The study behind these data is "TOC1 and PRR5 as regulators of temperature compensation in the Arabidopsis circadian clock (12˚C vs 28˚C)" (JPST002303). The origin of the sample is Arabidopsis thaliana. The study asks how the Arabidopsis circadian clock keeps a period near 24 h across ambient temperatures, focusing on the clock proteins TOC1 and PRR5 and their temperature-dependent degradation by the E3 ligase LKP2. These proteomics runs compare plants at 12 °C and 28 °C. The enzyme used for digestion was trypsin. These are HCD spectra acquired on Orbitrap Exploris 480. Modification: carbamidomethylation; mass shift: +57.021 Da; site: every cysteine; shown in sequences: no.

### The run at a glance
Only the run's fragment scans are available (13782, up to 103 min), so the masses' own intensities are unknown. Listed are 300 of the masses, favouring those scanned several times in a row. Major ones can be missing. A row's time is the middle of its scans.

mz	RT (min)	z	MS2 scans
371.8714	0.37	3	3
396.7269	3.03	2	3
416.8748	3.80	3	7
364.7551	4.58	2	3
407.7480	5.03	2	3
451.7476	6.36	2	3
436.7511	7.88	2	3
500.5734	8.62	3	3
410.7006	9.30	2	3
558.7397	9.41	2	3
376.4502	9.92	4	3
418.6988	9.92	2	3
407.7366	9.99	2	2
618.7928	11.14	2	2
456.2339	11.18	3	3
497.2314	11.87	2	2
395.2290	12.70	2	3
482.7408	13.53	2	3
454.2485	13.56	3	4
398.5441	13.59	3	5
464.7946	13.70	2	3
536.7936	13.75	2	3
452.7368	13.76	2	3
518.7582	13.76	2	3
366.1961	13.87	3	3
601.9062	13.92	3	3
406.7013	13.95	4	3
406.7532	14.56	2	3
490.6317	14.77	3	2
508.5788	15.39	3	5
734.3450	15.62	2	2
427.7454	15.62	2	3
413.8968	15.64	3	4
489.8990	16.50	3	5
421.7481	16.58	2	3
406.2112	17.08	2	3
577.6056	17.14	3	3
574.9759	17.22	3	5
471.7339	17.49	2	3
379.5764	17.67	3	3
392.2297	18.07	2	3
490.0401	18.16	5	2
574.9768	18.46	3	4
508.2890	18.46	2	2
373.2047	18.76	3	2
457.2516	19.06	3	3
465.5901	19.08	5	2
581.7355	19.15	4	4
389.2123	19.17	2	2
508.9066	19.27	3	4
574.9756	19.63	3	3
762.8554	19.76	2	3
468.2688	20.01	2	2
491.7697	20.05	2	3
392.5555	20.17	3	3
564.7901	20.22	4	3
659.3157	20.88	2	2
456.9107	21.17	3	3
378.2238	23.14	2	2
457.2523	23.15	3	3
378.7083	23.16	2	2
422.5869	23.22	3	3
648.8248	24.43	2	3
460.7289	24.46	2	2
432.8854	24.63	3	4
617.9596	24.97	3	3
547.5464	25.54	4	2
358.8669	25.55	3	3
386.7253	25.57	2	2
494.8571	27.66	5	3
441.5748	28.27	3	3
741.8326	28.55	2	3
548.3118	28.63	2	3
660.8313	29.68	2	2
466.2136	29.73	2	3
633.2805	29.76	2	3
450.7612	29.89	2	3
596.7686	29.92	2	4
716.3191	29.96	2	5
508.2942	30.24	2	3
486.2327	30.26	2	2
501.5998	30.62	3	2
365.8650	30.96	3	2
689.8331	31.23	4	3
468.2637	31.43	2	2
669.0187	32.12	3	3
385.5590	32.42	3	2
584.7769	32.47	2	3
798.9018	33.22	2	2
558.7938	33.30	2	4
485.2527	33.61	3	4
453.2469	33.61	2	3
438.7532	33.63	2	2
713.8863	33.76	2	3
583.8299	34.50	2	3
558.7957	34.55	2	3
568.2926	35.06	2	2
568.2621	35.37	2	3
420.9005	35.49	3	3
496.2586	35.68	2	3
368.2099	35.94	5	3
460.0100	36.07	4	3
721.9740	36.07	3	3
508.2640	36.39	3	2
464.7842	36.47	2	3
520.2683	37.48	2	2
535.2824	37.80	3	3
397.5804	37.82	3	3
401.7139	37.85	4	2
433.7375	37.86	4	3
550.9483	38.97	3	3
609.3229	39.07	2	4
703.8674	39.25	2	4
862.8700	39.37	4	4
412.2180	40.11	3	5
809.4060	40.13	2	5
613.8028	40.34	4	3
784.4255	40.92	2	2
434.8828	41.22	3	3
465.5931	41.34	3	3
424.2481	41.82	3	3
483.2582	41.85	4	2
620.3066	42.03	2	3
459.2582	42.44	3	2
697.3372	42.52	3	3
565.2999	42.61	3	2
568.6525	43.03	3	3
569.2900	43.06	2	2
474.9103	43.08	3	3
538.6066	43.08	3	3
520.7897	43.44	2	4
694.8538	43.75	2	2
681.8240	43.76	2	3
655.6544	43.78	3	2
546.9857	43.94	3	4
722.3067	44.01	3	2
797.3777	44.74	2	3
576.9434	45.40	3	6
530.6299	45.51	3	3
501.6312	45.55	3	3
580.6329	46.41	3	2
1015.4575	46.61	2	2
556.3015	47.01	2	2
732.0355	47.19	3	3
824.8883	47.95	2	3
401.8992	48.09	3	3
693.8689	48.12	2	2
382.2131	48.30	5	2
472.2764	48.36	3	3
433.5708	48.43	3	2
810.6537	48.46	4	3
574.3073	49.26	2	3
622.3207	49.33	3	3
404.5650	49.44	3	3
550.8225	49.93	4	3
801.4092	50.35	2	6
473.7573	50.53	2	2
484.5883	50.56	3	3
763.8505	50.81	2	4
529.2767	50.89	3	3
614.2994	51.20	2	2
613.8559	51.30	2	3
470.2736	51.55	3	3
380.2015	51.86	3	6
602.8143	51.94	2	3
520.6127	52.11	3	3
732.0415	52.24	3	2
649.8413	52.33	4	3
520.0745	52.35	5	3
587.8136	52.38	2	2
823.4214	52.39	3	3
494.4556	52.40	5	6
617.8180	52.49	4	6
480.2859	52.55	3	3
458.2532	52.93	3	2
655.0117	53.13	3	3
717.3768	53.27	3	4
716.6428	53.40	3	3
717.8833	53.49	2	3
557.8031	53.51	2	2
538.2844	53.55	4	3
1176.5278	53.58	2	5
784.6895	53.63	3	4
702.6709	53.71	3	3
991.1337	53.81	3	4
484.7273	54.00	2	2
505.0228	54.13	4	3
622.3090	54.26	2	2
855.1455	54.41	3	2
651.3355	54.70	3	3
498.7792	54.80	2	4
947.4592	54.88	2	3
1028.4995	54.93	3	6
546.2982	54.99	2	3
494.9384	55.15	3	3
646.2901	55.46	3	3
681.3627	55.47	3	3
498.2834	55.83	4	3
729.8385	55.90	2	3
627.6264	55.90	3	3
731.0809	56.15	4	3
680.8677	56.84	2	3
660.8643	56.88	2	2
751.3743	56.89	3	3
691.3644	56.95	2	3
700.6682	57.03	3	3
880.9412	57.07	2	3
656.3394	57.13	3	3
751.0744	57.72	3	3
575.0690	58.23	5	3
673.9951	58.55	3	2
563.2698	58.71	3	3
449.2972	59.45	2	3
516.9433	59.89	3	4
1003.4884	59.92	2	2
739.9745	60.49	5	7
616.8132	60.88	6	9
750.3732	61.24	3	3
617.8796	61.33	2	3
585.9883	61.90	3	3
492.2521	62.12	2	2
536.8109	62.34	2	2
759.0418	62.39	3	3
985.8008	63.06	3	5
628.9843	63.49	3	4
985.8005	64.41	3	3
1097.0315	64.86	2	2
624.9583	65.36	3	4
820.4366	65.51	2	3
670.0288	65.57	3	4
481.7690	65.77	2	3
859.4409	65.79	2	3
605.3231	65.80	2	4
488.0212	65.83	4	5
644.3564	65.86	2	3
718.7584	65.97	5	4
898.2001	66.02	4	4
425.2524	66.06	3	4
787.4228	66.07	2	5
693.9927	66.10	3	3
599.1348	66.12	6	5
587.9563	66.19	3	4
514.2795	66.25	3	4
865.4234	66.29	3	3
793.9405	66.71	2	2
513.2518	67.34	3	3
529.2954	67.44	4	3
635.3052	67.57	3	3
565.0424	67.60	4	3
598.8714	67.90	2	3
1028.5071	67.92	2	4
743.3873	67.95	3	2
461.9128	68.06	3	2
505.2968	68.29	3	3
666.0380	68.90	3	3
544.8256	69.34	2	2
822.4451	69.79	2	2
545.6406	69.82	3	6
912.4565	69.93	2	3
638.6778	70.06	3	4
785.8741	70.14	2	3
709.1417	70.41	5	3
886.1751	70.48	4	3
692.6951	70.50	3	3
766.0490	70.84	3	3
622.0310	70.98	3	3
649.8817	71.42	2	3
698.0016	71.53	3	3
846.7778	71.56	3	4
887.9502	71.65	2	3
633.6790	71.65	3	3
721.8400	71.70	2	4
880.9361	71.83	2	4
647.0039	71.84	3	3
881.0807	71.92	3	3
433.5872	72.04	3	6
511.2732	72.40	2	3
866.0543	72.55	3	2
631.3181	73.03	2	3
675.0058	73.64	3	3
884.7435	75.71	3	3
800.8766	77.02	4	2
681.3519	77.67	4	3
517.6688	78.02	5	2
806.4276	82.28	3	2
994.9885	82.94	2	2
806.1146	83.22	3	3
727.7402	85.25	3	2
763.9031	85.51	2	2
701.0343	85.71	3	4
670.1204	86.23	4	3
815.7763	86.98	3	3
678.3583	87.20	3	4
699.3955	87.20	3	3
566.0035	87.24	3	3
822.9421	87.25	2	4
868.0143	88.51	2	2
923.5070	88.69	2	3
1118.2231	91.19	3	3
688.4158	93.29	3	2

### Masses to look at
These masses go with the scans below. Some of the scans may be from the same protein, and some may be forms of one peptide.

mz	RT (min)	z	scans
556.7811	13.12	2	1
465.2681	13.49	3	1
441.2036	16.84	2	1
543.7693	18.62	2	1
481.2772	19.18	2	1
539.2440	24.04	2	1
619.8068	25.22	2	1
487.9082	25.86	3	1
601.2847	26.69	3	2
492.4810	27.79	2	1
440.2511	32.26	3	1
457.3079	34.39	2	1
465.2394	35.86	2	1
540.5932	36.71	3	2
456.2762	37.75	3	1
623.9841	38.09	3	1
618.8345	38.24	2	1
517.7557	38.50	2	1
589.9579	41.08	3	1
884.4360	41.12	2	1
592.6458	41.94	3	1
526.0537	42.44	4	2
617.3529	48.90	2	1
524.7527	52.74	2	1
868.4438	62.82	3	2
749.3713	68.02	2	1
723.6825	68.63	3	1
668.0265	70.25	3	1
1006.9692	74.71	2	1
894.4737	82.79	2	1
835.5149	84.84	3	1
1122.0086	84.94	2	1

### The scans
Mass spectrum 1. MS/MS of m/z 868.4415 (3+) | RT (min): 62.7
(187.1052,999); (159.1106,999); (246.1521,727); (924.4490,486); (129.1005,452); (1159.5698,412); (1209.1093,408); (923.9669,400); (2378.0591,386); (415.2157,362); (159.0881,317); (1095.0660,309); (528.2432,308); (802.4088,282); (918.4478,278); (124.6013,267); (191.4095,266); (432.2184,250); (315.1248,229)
Labelled peaks:
246.1521 → y2
432.2184 → y4
802.4088 → y7
923.9669 → y16++
1095.0660 → y19++
1159.5698 → y20++
1209.1093 → y21++
187.1052 → b2
415.2157 → b4
159.1106 → a2
159.0881 → imm. W
Putative peptide: SVVETQLIAHDKEVHDIAWGEAR (prob. 0.90)

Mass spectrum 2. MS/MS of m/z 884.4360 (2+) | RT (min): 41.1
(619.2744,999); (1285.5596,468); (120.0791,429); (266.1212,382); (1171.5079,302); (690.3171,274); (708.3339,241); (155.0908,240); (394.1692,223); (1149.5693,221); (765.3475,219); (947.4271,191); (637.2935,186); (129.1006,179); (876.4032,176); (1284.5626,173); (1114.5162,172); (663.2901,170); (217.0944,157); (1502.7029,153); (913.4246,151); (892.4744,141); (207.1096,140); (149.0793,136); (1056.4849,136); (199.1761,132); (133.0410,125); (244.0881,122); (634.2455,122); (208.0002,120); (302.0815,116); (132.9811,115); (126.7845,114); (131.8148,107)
Labelled peaks:
394.1692 → y3
619.2744 → y5
690.3171 → y6
876.4032 → y7
947.4271 → y8
1502.7029 → y14
266.1212 → b2
637.2935 → b6
708.3339 → b7
1149.5693 → b11
129.1006 → y1-H2O
1114.5162 → y10-NH3
133.0410 → imm. C(cam)
Putative peptide: HQASVNAIAWAPQSCK (prob. 0.99)

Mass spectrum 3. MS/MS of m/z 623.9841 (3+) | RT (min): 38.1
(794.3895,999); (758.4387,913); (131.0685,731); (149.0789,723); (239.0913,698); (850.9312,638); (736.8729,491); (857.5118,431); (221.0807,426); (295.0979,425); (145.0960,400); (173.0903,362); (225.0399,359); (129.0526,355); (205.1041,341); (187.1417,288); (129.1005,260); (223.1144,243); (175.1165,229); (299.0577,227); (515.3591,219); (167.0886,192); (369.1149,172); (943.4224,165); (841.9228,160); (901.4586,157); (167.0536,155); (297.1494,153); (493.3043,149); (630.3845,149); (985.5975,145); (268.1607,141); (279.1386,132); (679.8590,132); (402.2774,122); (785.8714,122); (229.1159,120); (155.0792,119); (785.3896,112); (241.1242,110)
Labelled peaks: no ion series assigned
Putative peptide: no peptide assigned

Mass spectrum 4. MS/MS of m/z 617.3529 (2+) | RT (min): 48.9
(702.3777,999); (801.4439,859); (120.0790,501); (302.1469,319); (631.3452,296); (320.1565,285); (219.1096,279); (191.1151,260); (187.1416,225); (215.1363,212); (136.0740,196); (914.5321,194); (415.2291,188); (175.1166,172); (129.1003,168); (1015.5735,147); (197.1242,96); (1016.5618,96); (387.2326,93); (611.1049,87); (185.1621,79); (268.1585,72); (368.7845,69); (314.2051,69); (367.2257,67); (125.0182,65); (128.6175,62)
Labelled peaks:
175.1166 → y1
631.3452 → y6
702.3777 → y7
801.4439 → y8
914.5321 → y9
1015.5735 → y10
219.1096 → b2
320.1565 → b3
302.1469 → b3-H2O
415.2291 → b4-H2O
191.1151 → a2
187.1416 → int TL-CO
197.1242 → int TL-H2O
215.1363 → int TL
314.2051 → int TLV
120.0790 → imm. F
Putative peptide: FATLVATNVAAR (prob. 0.99)

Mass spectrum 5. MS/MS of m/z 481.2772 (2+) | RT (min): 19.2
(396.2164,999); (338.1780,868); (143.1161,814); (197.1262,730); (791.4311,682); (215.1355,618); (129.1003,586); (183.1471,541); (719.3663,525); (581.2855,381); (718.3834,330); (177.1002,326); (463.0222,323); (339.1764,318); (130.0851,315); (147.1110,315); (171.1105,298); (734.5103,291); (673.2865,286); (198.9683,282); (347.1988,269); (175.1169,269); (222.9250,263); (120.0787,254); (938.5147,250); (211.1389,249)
Labelled peaks:
175.1169 → y1
338.1780 → y2
791.4311 → y6
396.2164 → y6++
171.1105 → b2
339.1764 → y5-NH3++
143.1161 → a2
Putative peptide: AVPLKDYR (prob. 0.85)

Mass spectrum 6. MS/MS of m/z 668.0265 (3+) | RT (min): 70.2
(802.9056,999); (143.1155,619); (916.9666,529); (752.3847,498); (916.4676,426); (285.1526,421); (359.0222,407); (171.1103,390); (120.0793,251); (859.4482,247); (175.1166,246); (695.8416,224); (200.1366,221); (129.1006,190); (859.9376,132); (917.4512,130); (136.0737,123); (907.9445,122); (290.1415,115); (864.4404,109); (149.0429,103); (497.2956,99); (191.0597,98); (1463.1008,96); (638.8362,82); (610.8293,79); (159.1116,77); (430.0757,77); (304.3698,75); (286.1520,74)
Labelled peaks:
175.1166 → y1
290.1415 → y2
695.8416 → y12++
752.3847 → y13++
802.9056 → y14++
859.4482 → y15++
916.4676 → y16++
171.1103 → b2
285.1526 → b3
143.1155 → a2
916.9666 → y16++ M+1
Putative peptide: AVNITINSIGTELTREDR (prob. 0.90)

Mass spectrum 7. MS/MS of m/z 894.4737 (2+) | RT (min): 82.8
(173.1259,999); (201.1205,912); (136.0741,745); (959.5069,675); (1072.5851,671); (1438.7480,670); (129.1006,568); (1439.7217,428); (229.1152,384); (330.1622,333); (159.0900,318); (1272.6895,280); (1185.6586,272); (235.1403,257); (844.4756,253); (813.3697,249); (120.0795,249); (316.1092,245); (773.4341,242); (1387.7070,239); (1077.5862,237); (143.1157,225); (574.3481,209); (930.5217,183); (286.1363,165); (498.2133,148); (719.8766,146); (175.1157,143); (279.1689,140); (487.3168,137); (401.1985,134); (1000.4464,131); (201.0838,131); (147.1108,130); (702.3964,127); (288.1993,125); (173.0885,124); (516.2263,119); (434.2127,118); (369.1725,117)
Labelled peaks:
147.1108 → y1
487.3168 → y4
574.3481 → y5
773.4341 → y7
844.4756 → y8
959.5069 → y9
1072.5851 → y10
1185.6586 → y11
1272.6895 → y12
201.1205 → b2
330.1622 → b3
401.1985 → b4
516.2263 → b5
129.1006 → y1-H2O
498.2133 → b5-H2O
173.1259 → a2
316.1092 → int EAD
Putative peptide: SLEADSLLDAAQSNLLK (prob. 0.99)

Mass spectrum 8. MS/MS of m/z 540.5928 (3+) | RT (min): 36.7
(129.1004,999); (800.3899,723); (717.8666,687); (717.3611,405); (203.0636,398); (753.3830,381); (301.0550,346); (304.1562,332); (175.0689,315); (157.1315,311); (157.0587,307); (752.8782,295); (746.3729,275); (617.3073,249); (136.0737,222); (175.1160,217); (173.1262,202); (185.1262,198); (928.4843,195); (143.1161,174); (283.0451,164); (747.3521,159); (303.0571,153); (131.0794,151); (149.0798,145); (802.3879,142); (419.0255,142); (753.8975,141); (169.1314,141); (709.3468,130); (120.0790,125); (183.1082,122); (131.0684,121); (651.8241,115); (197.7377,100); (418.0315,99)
Labelled peaks:
175.1160 → y1
304.1562 → y2
800.3899 → y6
928.4843 → y7
709.3468 → y12++
203.0636 → b2
175.0689 → a2
Putative peptide: SDDSSSIKPVWNER (prob. 0.90)

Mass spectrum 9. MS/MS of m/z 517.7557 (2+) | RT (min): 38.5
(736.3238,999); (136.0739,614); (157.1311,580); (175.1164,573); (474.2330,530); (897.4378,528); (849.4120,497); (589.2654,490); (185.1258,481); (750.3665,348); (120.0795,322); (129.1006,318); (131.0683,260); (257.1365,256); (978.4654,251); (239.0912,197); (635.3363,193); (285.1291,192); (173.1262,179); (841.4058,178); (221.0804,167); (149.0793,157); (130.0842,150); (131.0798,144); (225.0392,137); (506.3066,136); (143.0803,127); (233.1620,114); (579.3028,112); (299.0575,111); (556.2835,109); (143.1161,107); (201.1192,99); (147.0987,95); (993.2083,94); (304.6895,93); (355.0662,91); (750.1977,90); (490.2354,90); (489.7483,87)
Labelled peaks:
175.1164 → y1
506.3066 → y4
635.3363 → y5
750.3665 → y6
897.4378 → y7
285.1291 → b2
257.1365 → a2
120.0795 → imm. F
Putative peptide: HFDEFLAR (prob. 0.98)

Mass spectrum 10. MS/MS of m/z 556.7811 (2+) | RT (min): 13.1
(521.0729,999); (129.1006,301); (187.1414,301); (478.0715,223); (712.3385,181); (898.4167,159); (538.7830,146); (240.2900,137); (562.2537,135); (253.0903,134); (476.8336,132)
Labelled peaks:
712.3385 → y6
898.4167 → y7
187.1414 → a2
Putative peptide: TLWGSQHQR (prob. 0.90)

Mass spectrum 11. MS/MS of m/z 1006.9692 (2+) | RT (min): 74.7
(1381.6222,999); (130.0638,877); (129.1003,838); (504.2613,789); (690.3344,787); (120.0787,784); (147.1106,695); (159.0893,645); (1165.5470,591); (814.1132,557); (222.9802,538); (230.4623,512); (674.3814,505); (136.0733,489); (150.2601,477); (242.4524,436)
Labelled peaks:
147.1106 → y1
504.2613 → y4
690.3344 → y5
1165.5470 → y9
1381.6222 → y11
129.1003 → y1-H2O
159.0893 → imm. W
Putative peptide: LGTCSIDTTCTIWDIEK (prob. 0.90)

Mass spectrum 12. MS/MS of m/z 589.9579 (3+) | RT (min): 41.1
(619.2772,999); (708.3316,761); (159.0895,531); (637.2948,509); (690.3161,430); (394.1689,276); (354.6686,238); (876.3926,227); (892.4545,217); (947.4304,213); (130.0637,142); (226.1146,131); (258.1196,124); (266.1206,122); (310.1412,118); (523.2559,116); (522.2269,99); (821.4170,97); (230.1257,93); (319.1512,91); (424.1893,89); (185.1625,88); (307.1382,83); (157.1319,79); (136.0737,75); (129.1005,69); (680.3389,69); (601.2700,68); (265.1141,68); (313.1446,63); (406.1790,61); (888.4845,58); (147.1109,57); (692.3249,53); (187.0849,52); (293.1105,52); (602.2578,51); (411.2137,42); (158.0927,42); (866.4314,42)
The same neutral mass as scan 2, in a different charge state and at about the same time. Recurring here: that scan's b2, b6, b7, y3, y5, y6, y7 and y8.
Labelled peaks:
147.1109 → y1
307.1382 → y2
394.1689 → y3
522.2269 → y4
619.2772 → y5
310.1412 → y5++
690.3161 → y6
876.3926 → y7
947.4304 → y8
266.1206 → b2
424.1893 → b4
523.2559 → b5
637.2948 → b6
319.1512 → b6++
708.3316 → b7
354.6686 → b7++
821.4170 → b8
411.2137 → b8++
892.4545 → b9
129.1005 → y1-H2O
601.2700 → y5-H2O
602.2578 → y5-NH3
406.1790 → b4-H2O
680.3389 → a7
226.1146 → int PQ
230.1257 → int AW-CO
258.1196 → int AW
313.1446 → int PQS
159.0895 → imm. W
Putative peptide: HQASVNAIAWAPQSCK (prob. 0.99)

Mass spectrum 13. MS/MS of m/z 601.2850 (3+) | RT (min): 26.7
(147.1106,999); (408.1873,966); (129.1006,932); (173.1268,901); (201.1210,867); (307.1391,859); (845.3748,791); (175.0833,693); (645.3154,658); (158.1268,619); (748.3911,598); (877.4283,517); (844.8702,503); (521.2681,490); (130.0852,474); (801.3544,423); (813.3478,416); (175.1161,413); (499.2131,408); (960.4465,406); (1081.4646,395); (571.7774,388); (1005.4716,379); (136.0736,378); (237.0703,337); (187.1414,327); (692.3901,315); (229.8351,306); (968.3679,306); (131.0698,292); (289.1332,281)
Labelled peaks:
147.1106 → y1
307.1391 → y2
408.1873 → y3
521.2681 → y4
748.3911 → y7
877.4283 → y8
571.7774 → y10++
801.3544 → y14++
844.8702 → y15++
201.1210 → b2
129.1006 → y1-H2O
130.0852 → y1-NH3
173.1268 → a2
845.3748 → y15++ M+1
Putative peptide: LSNEESHQEGGILTCK (prob. 0.99)

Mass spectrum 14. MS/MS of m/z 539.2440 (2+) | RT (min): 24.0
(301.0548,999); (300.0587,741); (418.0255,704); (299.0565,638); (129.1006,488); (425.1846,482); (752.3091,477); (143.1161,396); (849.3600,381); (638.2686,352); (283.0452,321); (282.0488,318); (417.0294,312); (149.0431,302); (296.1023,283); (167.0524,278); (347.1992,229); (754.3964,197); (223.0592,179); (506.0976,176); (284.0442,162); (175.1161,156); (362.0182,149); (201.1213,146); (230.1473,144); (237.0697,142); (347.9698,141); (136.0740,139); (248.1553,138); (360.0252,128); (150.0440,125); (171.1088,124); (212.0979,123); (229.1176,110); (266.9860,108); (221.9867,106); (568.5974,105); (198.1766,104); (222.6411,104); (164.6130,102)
Labelled peaks:
175.1161 → y1
347.1992 → y3
638.2686 → y5
752.3091 → y6
849.3600 → y7
425.1846 → y7++
229.1176 → b2
201.1213 → a2
Putative peptide: LDPNCMATR (prob. 0.99)

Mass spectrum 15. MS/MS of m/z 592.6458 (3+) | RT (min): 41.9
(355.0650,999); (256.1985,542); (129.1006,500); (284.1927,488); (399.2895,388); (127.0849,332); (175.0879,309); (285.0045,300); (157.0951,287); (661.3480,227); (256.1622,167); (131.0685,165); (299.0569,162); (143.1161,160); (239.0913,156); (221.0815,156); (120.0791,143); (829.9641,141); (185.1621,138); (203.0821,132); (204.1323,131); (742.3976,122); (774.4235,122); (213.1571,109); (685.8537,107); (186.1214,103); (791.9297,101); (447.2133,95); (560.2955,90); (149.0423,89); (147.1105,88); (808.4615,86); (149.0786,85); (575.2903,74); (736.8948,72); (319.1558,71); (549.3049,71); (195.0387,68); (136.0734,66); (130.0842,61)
Labelled peaks:
147.1105 → y1
204.1323 → y2
319.1558 → y3
447.2133 → y4
560.2955 → y5
661.3480 → y6
774.4235 → y7
203.0821 → b2
129.1006 → y1-H2O
130.0842 → y1-NH3
186.1214 → y2-H2O
175.0879 → a2
Putative peptide: AMETVGKEGVITIQDGK (prob. 0.99)

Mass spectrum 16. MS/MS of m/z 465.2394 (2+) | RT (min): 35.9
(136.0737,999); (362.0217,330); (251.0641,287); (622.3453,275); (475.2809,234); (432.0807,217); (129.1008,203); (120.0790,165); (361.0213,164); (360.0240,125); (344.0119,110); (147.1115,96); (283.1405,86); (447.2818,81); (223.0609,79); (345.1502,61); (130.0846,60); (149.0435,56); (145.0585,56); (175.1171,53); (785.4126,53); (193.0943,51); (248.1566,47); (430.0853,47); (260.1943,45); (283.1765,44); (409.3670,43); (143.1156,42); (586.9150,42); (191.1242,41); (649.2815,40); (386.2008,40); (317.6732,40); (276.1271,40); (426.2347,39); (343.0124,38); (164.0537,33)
Labelled peaks:
147.1115 → y1
260.1943 → y2
475.2809 → y5
622.3453 → y6
785.4126 → y7
145.0585 → b2
129.1008 → y1-H2O
130.0846 → y1-NH3
120.0790 → imm. F
136.0737 → imm. Y
Putative peptide: SGYFGASIK (prob. 0.99)

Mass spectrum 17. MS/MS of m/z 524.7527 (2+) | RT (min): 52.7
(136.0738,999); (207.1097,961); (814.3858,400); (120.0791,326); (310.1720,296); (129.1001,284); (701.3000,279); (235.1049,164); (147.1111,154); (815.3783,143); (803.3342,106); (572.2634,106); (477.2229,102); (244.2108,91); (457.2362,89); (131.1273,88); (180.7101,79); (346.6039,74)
Labelled peaks:
147.1111 → y1
310.1720 → y2
457.2362 → y3
572.2634 → y4
701.3000 → y5
814.3858 → y6
235.1049 → b2
477.2229 → b4
129.1001 → y1-H2O
207.1097 → a2
120.0791 → imm. F
136.0738 → imm. Y
Putative peptide: AYLEDFYK (prob. 0.99)

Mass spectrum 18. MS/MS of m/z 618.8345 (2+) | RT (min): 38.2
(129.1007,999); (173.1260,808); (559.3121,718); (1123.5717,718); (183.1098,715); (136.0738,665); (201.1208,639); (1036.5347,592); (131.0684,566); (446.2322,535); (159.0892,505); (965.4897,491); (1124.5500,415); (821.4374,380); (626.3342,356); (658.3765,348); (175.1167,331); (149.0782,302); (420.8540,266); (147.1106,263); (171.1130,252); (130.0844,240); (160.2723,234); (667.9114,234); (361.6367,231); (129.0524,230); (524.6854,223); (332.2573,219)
Labelled peaks:
147.1106 → y1
446.2322 → y4
559.3121 → y5
658.3765 → y6
821.4374 → y7
965.4897 → y9
1036.5347 → y10
1123.5717 → y11
201.1208 → b2
129.1007 → y1-H2O
130.0844 → y1-NH3
183.1098 → b2-H2O
173.1260 → a2
136.0738 → imm. Y
Putative peptide: ISAGSYVLNANK (prob. 0.99)

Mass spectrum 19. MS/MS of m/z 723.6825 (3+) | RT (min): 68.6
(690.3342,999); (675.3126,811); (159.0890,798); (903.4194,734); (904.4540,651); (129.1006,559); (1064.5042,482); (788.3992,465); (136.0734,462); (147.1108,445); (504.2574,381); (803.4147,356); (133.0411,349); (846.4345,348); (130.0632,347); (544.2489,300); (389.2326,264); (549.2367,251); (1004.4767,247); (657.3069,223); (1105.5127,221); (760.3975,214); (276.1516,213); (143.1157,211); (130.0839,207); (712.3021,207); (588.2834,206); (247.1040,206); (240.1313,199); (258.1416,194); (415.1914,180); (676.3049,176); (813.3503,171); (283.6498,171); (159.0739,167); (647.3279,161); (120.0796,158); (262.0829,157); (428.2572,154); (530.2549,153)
Relative to scan 11, this peptide measures about 156.10 Da heavier. Recurring here: scan 11's y1, y4 and y5.
Labelled peaks:
147.1108 → y1
276.1516 → y2
389.2326 → y3
504.2574 → y4
690.3342 → y5
803.4147 → y6
904.4540 → y7
1064.5042 → y8
428.2572 → b4
588.2834 → b5
675.3126 → b6
788.3992 → b7
903.4194 → b8
1004.4767 → b9
1105.5127 → b10
129.1006 → y1-H2O
130.0839 → y1-NH3
258.1416 → y2-H2O
657.3069 → b6-H2O
544.2489 → b10-H2O++
760.3975 → a7
159.0739 → int GT
262.0829 → int TC
415.1914 → int IWD
133.0411 → imm. C(cam)
159.0890 → imm. W
Putative peptide: RLGTCSIDTTCTIWDIEK (prob. 0.99)

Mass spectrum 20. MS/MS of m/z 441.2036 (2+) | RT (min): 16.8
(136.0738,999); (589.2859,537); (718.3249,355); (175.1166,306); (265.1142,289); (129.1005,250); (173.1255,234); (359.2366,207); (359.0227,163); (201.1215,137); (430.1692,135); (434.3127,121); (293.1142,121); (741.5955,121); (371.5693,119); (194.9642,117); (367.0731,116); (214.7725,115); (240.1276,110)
Labelled peaks:
175.1166 → y1
359.2366 → y3
589.2859 → y5
718.3249 → y6
293.1142 → b2
265.1142 → a2
136.0738 → imm. Y
Putative peptide: YEDDLAR (prob. 0.98)

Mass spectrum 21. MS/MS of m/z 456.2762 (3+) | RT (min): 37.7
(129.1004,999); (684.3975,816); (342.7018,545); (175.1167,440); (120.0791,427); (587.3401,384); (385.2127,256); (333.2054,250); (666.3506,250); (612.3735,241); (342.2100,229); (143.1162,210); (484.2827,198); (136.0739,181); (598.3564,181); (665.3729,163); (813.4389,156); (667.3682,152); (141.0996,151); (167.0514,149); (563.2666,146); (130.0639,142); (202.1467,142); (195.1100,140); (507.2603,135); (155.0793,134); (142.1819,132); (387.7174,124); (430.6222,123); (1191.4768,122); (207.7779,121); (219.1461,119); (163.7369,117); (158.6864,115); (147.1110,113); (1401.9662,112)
Labelled peaks:
175.1167 → y1
587.3401 → y5
684.3975 → y6
342.7018 → y6++
385.2127 → b3
484.2827 → b4
612.3735 → b5
342.2100 → b6++
667.3682 → y6-NH3
120.0791 → b2-NH3++
333.2054 → b6-H2O++
155.0793 → int PG
Putative peptide: RVEVKAPGILER (prob. 0.99)

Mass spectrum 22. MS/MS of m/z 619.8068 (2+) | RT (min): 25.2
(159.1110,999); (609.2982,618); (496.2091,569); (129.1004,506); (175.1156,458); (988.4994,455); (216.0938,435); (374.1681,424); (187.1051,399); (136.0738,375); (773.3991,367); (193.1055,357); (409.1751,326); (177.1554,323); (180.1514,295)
Labelled peaks:
175.1156 → y1
496.2091 → y4
609.2982 → y5
187.1051 → b2
988.4994 → y9-CH4SO
159.1110 → a2
Putative peptide: SVSQEVISSM[+15.9949]R (prob. 0.90)

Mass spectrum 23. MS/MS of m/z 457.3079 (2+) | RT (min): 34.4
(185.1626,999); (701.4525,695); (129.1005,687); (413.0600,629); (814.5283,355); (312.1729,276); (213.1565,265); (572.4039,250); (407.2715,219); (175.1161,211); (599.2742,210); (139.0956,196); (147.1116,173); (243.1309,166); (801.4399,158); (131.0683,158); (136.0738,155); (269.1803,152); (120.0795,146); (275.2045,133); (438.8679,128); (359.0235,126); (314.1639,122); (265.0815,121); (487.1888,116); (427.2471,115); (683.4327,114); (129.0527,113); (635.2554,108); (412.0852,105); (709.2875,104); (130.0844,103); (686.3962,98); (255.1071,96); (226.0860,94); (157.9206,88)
Labelled peaks:
147.1116 → y1
275.2045 → y2
572.4039 → y5
701.4525 → y6
814.5283 → y7
213.1565 → b2
129.1005 → y1-H2O
130.0844 → y1-NH3
683.4327 → y6-H2O
185.1626 → a2
427.2471 → int LELA
Putative peptide: VLELALKK (prob. 0.90)

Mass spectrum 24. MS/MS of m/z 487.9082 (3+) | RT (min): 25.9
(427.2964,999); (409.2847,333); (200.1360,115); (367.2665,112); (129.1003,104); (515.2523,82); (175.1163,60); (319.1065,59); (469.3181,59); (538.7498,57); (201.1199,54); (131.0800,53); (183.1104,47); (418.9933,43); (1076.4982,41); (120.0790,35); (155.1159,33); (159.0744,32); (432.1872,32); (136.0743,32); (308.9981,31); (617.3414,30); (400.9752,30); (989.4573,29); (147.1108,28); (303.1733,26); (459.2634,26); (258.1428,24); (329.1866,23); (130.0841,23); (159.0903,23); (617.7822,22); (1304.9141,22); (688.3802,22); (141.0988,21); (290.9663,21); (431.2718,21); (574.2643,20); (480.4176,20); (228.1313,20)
Labelled peaks:
175.1163 → y1
303.1733 → y2
617.3414 → y4
688.3802 → y5
989.4573 → y8
1076.4982 → y9
538.7498 → y9++
574.2643 → y10++
617.7822 → y11++
228.1313 → b2
200.1360 → a2
159.0903 → imm. W
Putative peptide: NLSASGDEAWKQR (prob. 0.99)

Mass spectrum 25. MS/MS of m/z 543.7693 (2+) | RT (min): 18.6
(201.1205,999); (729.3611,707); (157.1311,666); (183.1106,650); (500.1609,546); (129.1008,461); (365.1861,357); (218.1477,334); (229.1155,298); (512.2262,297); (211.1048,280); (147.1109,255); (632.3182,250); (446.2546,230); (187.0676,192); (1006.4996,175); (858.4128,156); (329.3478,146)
Labelled peaks:
147.1109 → y1
218.1477 → y2
446.2546 → y4
632.3182 → y6
729.3611 → y7
365.1861 → y7++
858.4128 → y8
229.1155 → b2
512.2262 → b5
129.1008 → y1-H2O
211.1048 → b2-H2O
201.1205 → a2
187.0676 → int GE
Putative peptide: EVEPGEVEAK (prob. 0.99)

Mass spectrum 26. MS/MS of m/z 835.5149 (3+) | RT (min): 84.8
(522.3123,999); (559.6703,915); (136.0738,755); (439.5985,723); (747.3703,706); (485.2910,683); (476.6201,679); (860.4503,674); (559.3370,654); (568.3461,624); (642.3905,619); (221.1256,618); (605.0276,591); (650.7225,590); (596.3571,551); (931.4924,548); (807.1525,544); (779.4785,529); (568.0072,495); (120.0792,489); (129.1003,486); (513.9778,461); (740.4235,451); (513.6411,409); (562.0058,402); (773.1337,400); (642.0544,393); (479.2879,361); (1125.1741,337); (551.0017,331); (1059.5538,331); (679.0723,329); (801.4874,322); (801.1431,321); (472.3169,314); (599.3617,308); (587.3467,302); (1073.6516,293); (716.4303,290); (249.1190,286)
Labelled peaks: no ion series assigned
Putative peptide: none found

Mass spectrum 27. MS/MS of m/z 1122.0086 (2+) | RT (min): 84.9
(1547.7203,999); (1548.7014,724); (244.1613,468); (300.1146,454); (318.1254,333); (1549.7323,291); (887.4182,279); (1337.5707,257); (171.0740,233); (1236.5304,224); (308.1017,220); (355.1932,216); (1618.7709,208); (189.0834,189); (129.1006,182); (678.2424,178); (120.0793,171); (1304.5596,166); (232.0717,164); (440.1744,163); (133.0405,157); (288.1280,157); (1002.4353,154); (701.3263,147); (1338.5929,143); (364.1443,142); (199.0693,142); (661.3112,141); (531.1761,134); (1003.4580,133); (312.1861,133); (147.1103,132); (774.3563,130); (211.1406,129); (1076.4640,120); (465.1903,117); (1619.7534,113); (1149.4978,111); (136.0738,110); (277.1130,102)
Labelled peaks:
147.1103 → y1
244.1613 → y2
701.3263 → y6
887.4182 → y7
1002.4353 → y8
1149.4978 → y9
1236.5304 → y10
1337.5707 → y11
1547.7203 → y13
774.3563 → y13++
189.0834 → b2
318.1254 → b3
465.1903 → b4
129.1006 → y1-H2O
355.1932 → y3-H2O
171.0740 → b2-H2O
300.1146 → b3-H2O
678.2424 → b6-H2O
1076.4640 → b10-H2O
211.1406 → int PL
232.0717 → int CA
277.1130 → int EF
308.1017 → int FC
312.1861 → int PLT
364.1443 → int SEF
531.1761 → int DWND
661.3112 → int PLTSFD
120.0793 → imm. F
133.0405 → imm. C(cam)
Putative peptide: TSEFCAPLTSFDWNDVEPK (prob. 0.90)

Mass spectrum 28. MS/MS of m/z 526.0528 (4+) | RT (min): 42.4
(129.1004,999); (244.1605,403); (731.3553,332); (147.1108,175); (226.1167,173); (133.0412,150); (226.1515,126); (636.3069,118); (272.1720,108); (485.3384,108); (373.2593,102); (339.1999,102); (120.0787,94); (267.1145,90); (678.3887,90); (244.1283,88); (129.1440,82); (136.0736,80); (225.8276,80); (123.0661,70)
Labelled peaks: no ion series assigned
Putative peptide: not identified

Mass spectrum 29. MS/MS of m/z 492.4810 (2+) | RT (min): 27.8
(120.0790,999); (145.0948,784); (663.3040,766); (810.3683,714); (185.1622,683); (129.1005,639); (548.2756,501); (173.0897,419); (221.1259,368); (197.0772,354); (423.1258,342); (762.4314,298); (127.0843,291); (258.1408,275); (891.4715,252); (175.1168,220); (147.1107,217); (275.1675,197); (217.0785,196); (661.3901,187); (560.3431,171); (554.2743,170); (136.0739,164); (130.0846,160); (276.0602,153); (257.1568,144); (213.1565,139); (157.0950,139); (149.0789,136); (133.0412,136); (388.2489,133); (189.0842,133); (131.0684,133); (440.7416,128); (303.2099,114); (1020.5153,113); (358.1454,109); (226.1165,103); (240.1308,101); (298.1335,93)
Labelled peaks: no ion series assigned
Putative peptide: no reliable match

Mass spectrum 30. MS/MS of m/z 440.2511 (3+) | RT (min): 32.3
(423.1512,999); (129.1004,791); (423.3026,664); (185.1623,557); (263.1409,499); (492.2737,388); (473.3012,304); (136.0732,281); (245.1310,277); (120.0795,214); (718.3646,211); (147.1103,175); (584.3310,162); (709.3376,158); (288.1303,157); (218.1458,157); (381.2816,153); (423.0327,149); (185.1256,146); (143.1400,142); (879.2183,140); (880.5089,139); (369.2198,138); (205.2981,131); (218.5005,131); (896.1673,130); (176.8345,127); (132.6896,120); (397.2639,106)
Labelled peaks:
147.1103 → y1
218.1458 → y2
473.3012 → y5
492.2737 → b4
718.3646 → b6
129.1004 → y1-H2O
584.3310 → y6-NH3
136.0732 → imm. Y
Putative peptide: KYVTPEQALAAK (prob. 0.90)

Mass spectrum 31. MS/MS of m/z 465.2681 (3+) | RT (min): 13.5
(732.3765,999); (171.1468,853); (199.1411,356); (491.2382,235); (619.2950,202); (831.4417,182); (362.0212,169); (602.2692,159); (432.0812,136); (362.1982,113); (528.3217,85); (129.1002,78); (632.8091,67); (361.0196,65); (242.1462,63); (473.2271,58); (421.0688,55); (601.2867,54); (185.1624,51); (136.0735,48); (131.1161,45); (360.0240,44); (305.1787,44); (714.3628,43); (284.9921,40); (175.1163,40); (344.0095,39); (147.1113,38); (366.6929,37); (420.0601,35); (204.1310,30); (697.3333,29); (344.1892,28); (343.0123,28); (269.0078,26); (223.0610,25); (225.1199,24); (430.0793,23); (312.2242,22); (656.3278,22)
Labelled peaks:
175.1163 → y1
528.3217 → y4
242.1462 → b2
656.3278 → b5
225.1199 → b2-NH3
Putative peptide: LQEREPLPQKR (prob. 0.90)

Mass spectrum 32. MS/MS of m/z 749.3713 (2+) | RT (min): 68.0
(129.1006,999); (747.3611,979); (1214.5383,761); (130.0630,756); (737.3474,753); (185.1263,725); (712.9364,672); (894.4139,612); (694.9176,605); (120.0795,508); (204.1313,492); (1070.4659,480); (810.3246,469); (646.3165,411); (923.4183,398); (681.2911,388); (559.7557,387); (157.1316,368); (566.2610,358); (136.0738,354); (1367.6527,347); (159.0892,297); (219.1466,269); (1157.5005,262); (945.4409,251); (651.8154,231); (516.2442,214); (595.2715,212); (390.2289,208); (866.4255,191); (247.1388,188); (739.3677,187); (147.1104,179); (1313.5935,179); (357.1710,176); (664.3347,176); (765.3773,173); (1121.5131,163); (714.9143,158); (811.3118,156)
Labelled peaks:
566.2610 → y4
681.2911 → y5
810.3246 → y6
923.4183 → y7
1070.4659 → y8
1157.5005 → y9
1214.5383 → y10
1313.5935 → y11
185.1263 → b2
157.1316 → a2
120.0795 → imm. F
136.0738 → imm. Y
Putative peptide: IAVGSFLEDYNNR (prob. 0.99)

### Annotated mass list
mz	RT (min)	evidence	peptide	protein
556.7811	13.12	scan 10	TLWGSQHQR	XTH31
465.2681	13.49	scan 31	LQEREPLPQKR	RH7
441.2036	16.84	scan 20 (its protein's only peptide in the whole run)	YEDDLAR	hypothetical protein (A0A7G2ELM8) (rests on one peptide)
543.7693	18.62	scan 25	EVEPGEVEAK	Tetratricopeptide repeat (TPR)-containing protein (A0A5S9YHS6)
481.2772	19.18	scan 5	AVPLKDYR	CPEFG
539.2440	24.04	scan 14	LDPNCMATR	Tetratricopeptide repeat (TPR)-containing protein (A0A5S9YHS6)
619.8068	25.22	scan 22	SVSQEVISSM[+15.9949]R	XI-2 (or a close relative)
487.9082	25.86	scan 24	NLSASGDEAWKQR	TRN1
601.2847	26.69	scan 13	LSNEESHQEGGILTCK	Tetratricopeptide repeat (TPR)-containing protein (A0A5S9YHS6)
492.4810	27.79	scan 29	no label	-
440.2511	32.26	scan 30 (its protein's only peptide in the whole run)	KYVTPEQALAAK	AHL14 (rests on one peptide)
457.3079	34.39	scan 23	VLELALKK	At2g33210
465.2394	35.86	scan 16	SGYFGASIK	XTH31
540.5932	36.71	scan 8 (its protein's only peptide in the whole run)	SDDSSSIKPVWNER	Calcium-dependent lipid-binding (CaLB domain) family protein (Q9LNV0) (rests on one peptide)
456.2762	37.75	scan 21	RVEVKAPGILER	ATPA
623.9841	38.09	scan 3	no label	-
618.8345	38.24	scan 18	ISAGSYVLNANK	CPEFG
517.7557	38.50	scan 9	HFDEFLAR	XI-2
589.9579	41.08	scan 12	HQASVNAIAWAPQSCK	TTG1
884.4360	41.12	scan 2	HQASVNAIAWAPQSCK	TTG1
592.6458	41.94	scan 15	AMETVGKEGVITIQDGK	At2g33210
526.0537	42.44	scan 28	no label	-
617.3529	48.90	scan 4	FATLVATNVAAR	RH7
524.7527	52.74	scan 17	AYLEDFYK	VHA-d1
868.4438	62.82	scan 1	SVVETQLIAHDKEVHDIAWGEAR	TTG1
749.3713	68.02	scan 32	IAVGSFLEDYNNR	TTG1
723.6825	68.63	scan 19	RLGTCSIDTTCTIWDIEK	TTG1
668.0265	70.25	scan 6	AVNITINSIGTELTREDR	VHA-d1 (or a close relative)
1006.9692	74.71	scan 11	LGTCSIDTTCTIWDIEK	TTG1
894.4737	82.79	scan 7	SLEADSLLDAAQSNLLK	Tetratricopeptide repeat (TPR)-containing protein (A0A5S9YHS6)
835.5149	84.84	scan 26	no label	-
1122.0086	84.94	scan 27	TSEFCAPLTSFDWNDVEPK	TTG1

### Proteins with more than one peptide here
- Scans 1, 2, 11, 12, 19, 27 and 32: 6 peptides of Protein TRANSPARENT TESTA GLABRA 1 (TTG1, Q9XGN1). These scans cover residues 40-52, 128-187 and 263-278 of its 341 residues.
- Scans 4 and 31: 2 peptides of DEAD-box ATP-dependent RNA helicase 7 (RH7, Q39189). These scans cover residues 397-408 and 625-635 of its 671 residues.
- Scans 5 and 18: 2 peptides of Elongation factor G, chloroplastic (CPEFG, Q9SI75). These scans cover residues 90-97 and 422-433 of its 783 residues.
- Scans 6 and 17: 2 peptides of V-type proton ATPase subunit d1 (VHA-d1, Q9LJI5). These scans cover residues 188-195 and 220-237 of its 351 residues. 1 of the peptides could also come from a close relative.
- Scans 7, 13, 14 and 25: 4 peptides of Tetratricopeptide repeat (TPR)-containing protein (C24_LOCUS26457, A0A5S9YHS6). These scans cover residues 56-81, 383-391 and 613-629 of its 649 residues.
- Scans 9 and 22: 2 peptides of Myosin-6 (XI-2, Q9LKB9). These scans cover residues 671-678 and 1437-1447 of its 1505 residues. 1 of the peptides could also come from a close relative.
- Scans 10 and 16: 2 peptides of Xyloglucan endotransglucosylase/hydrolase protein 31 (XTH31, P93046). These scans cover residues 45-53 and 79-87 of its 293 residues.
- Scans 15 and 23: 2 peptides of Chaperonin CPN60-like 1, mitochondrial (At2g33210, Q8L7B5). These scans cover residues 196-212 and 267-274 of its 585 residues.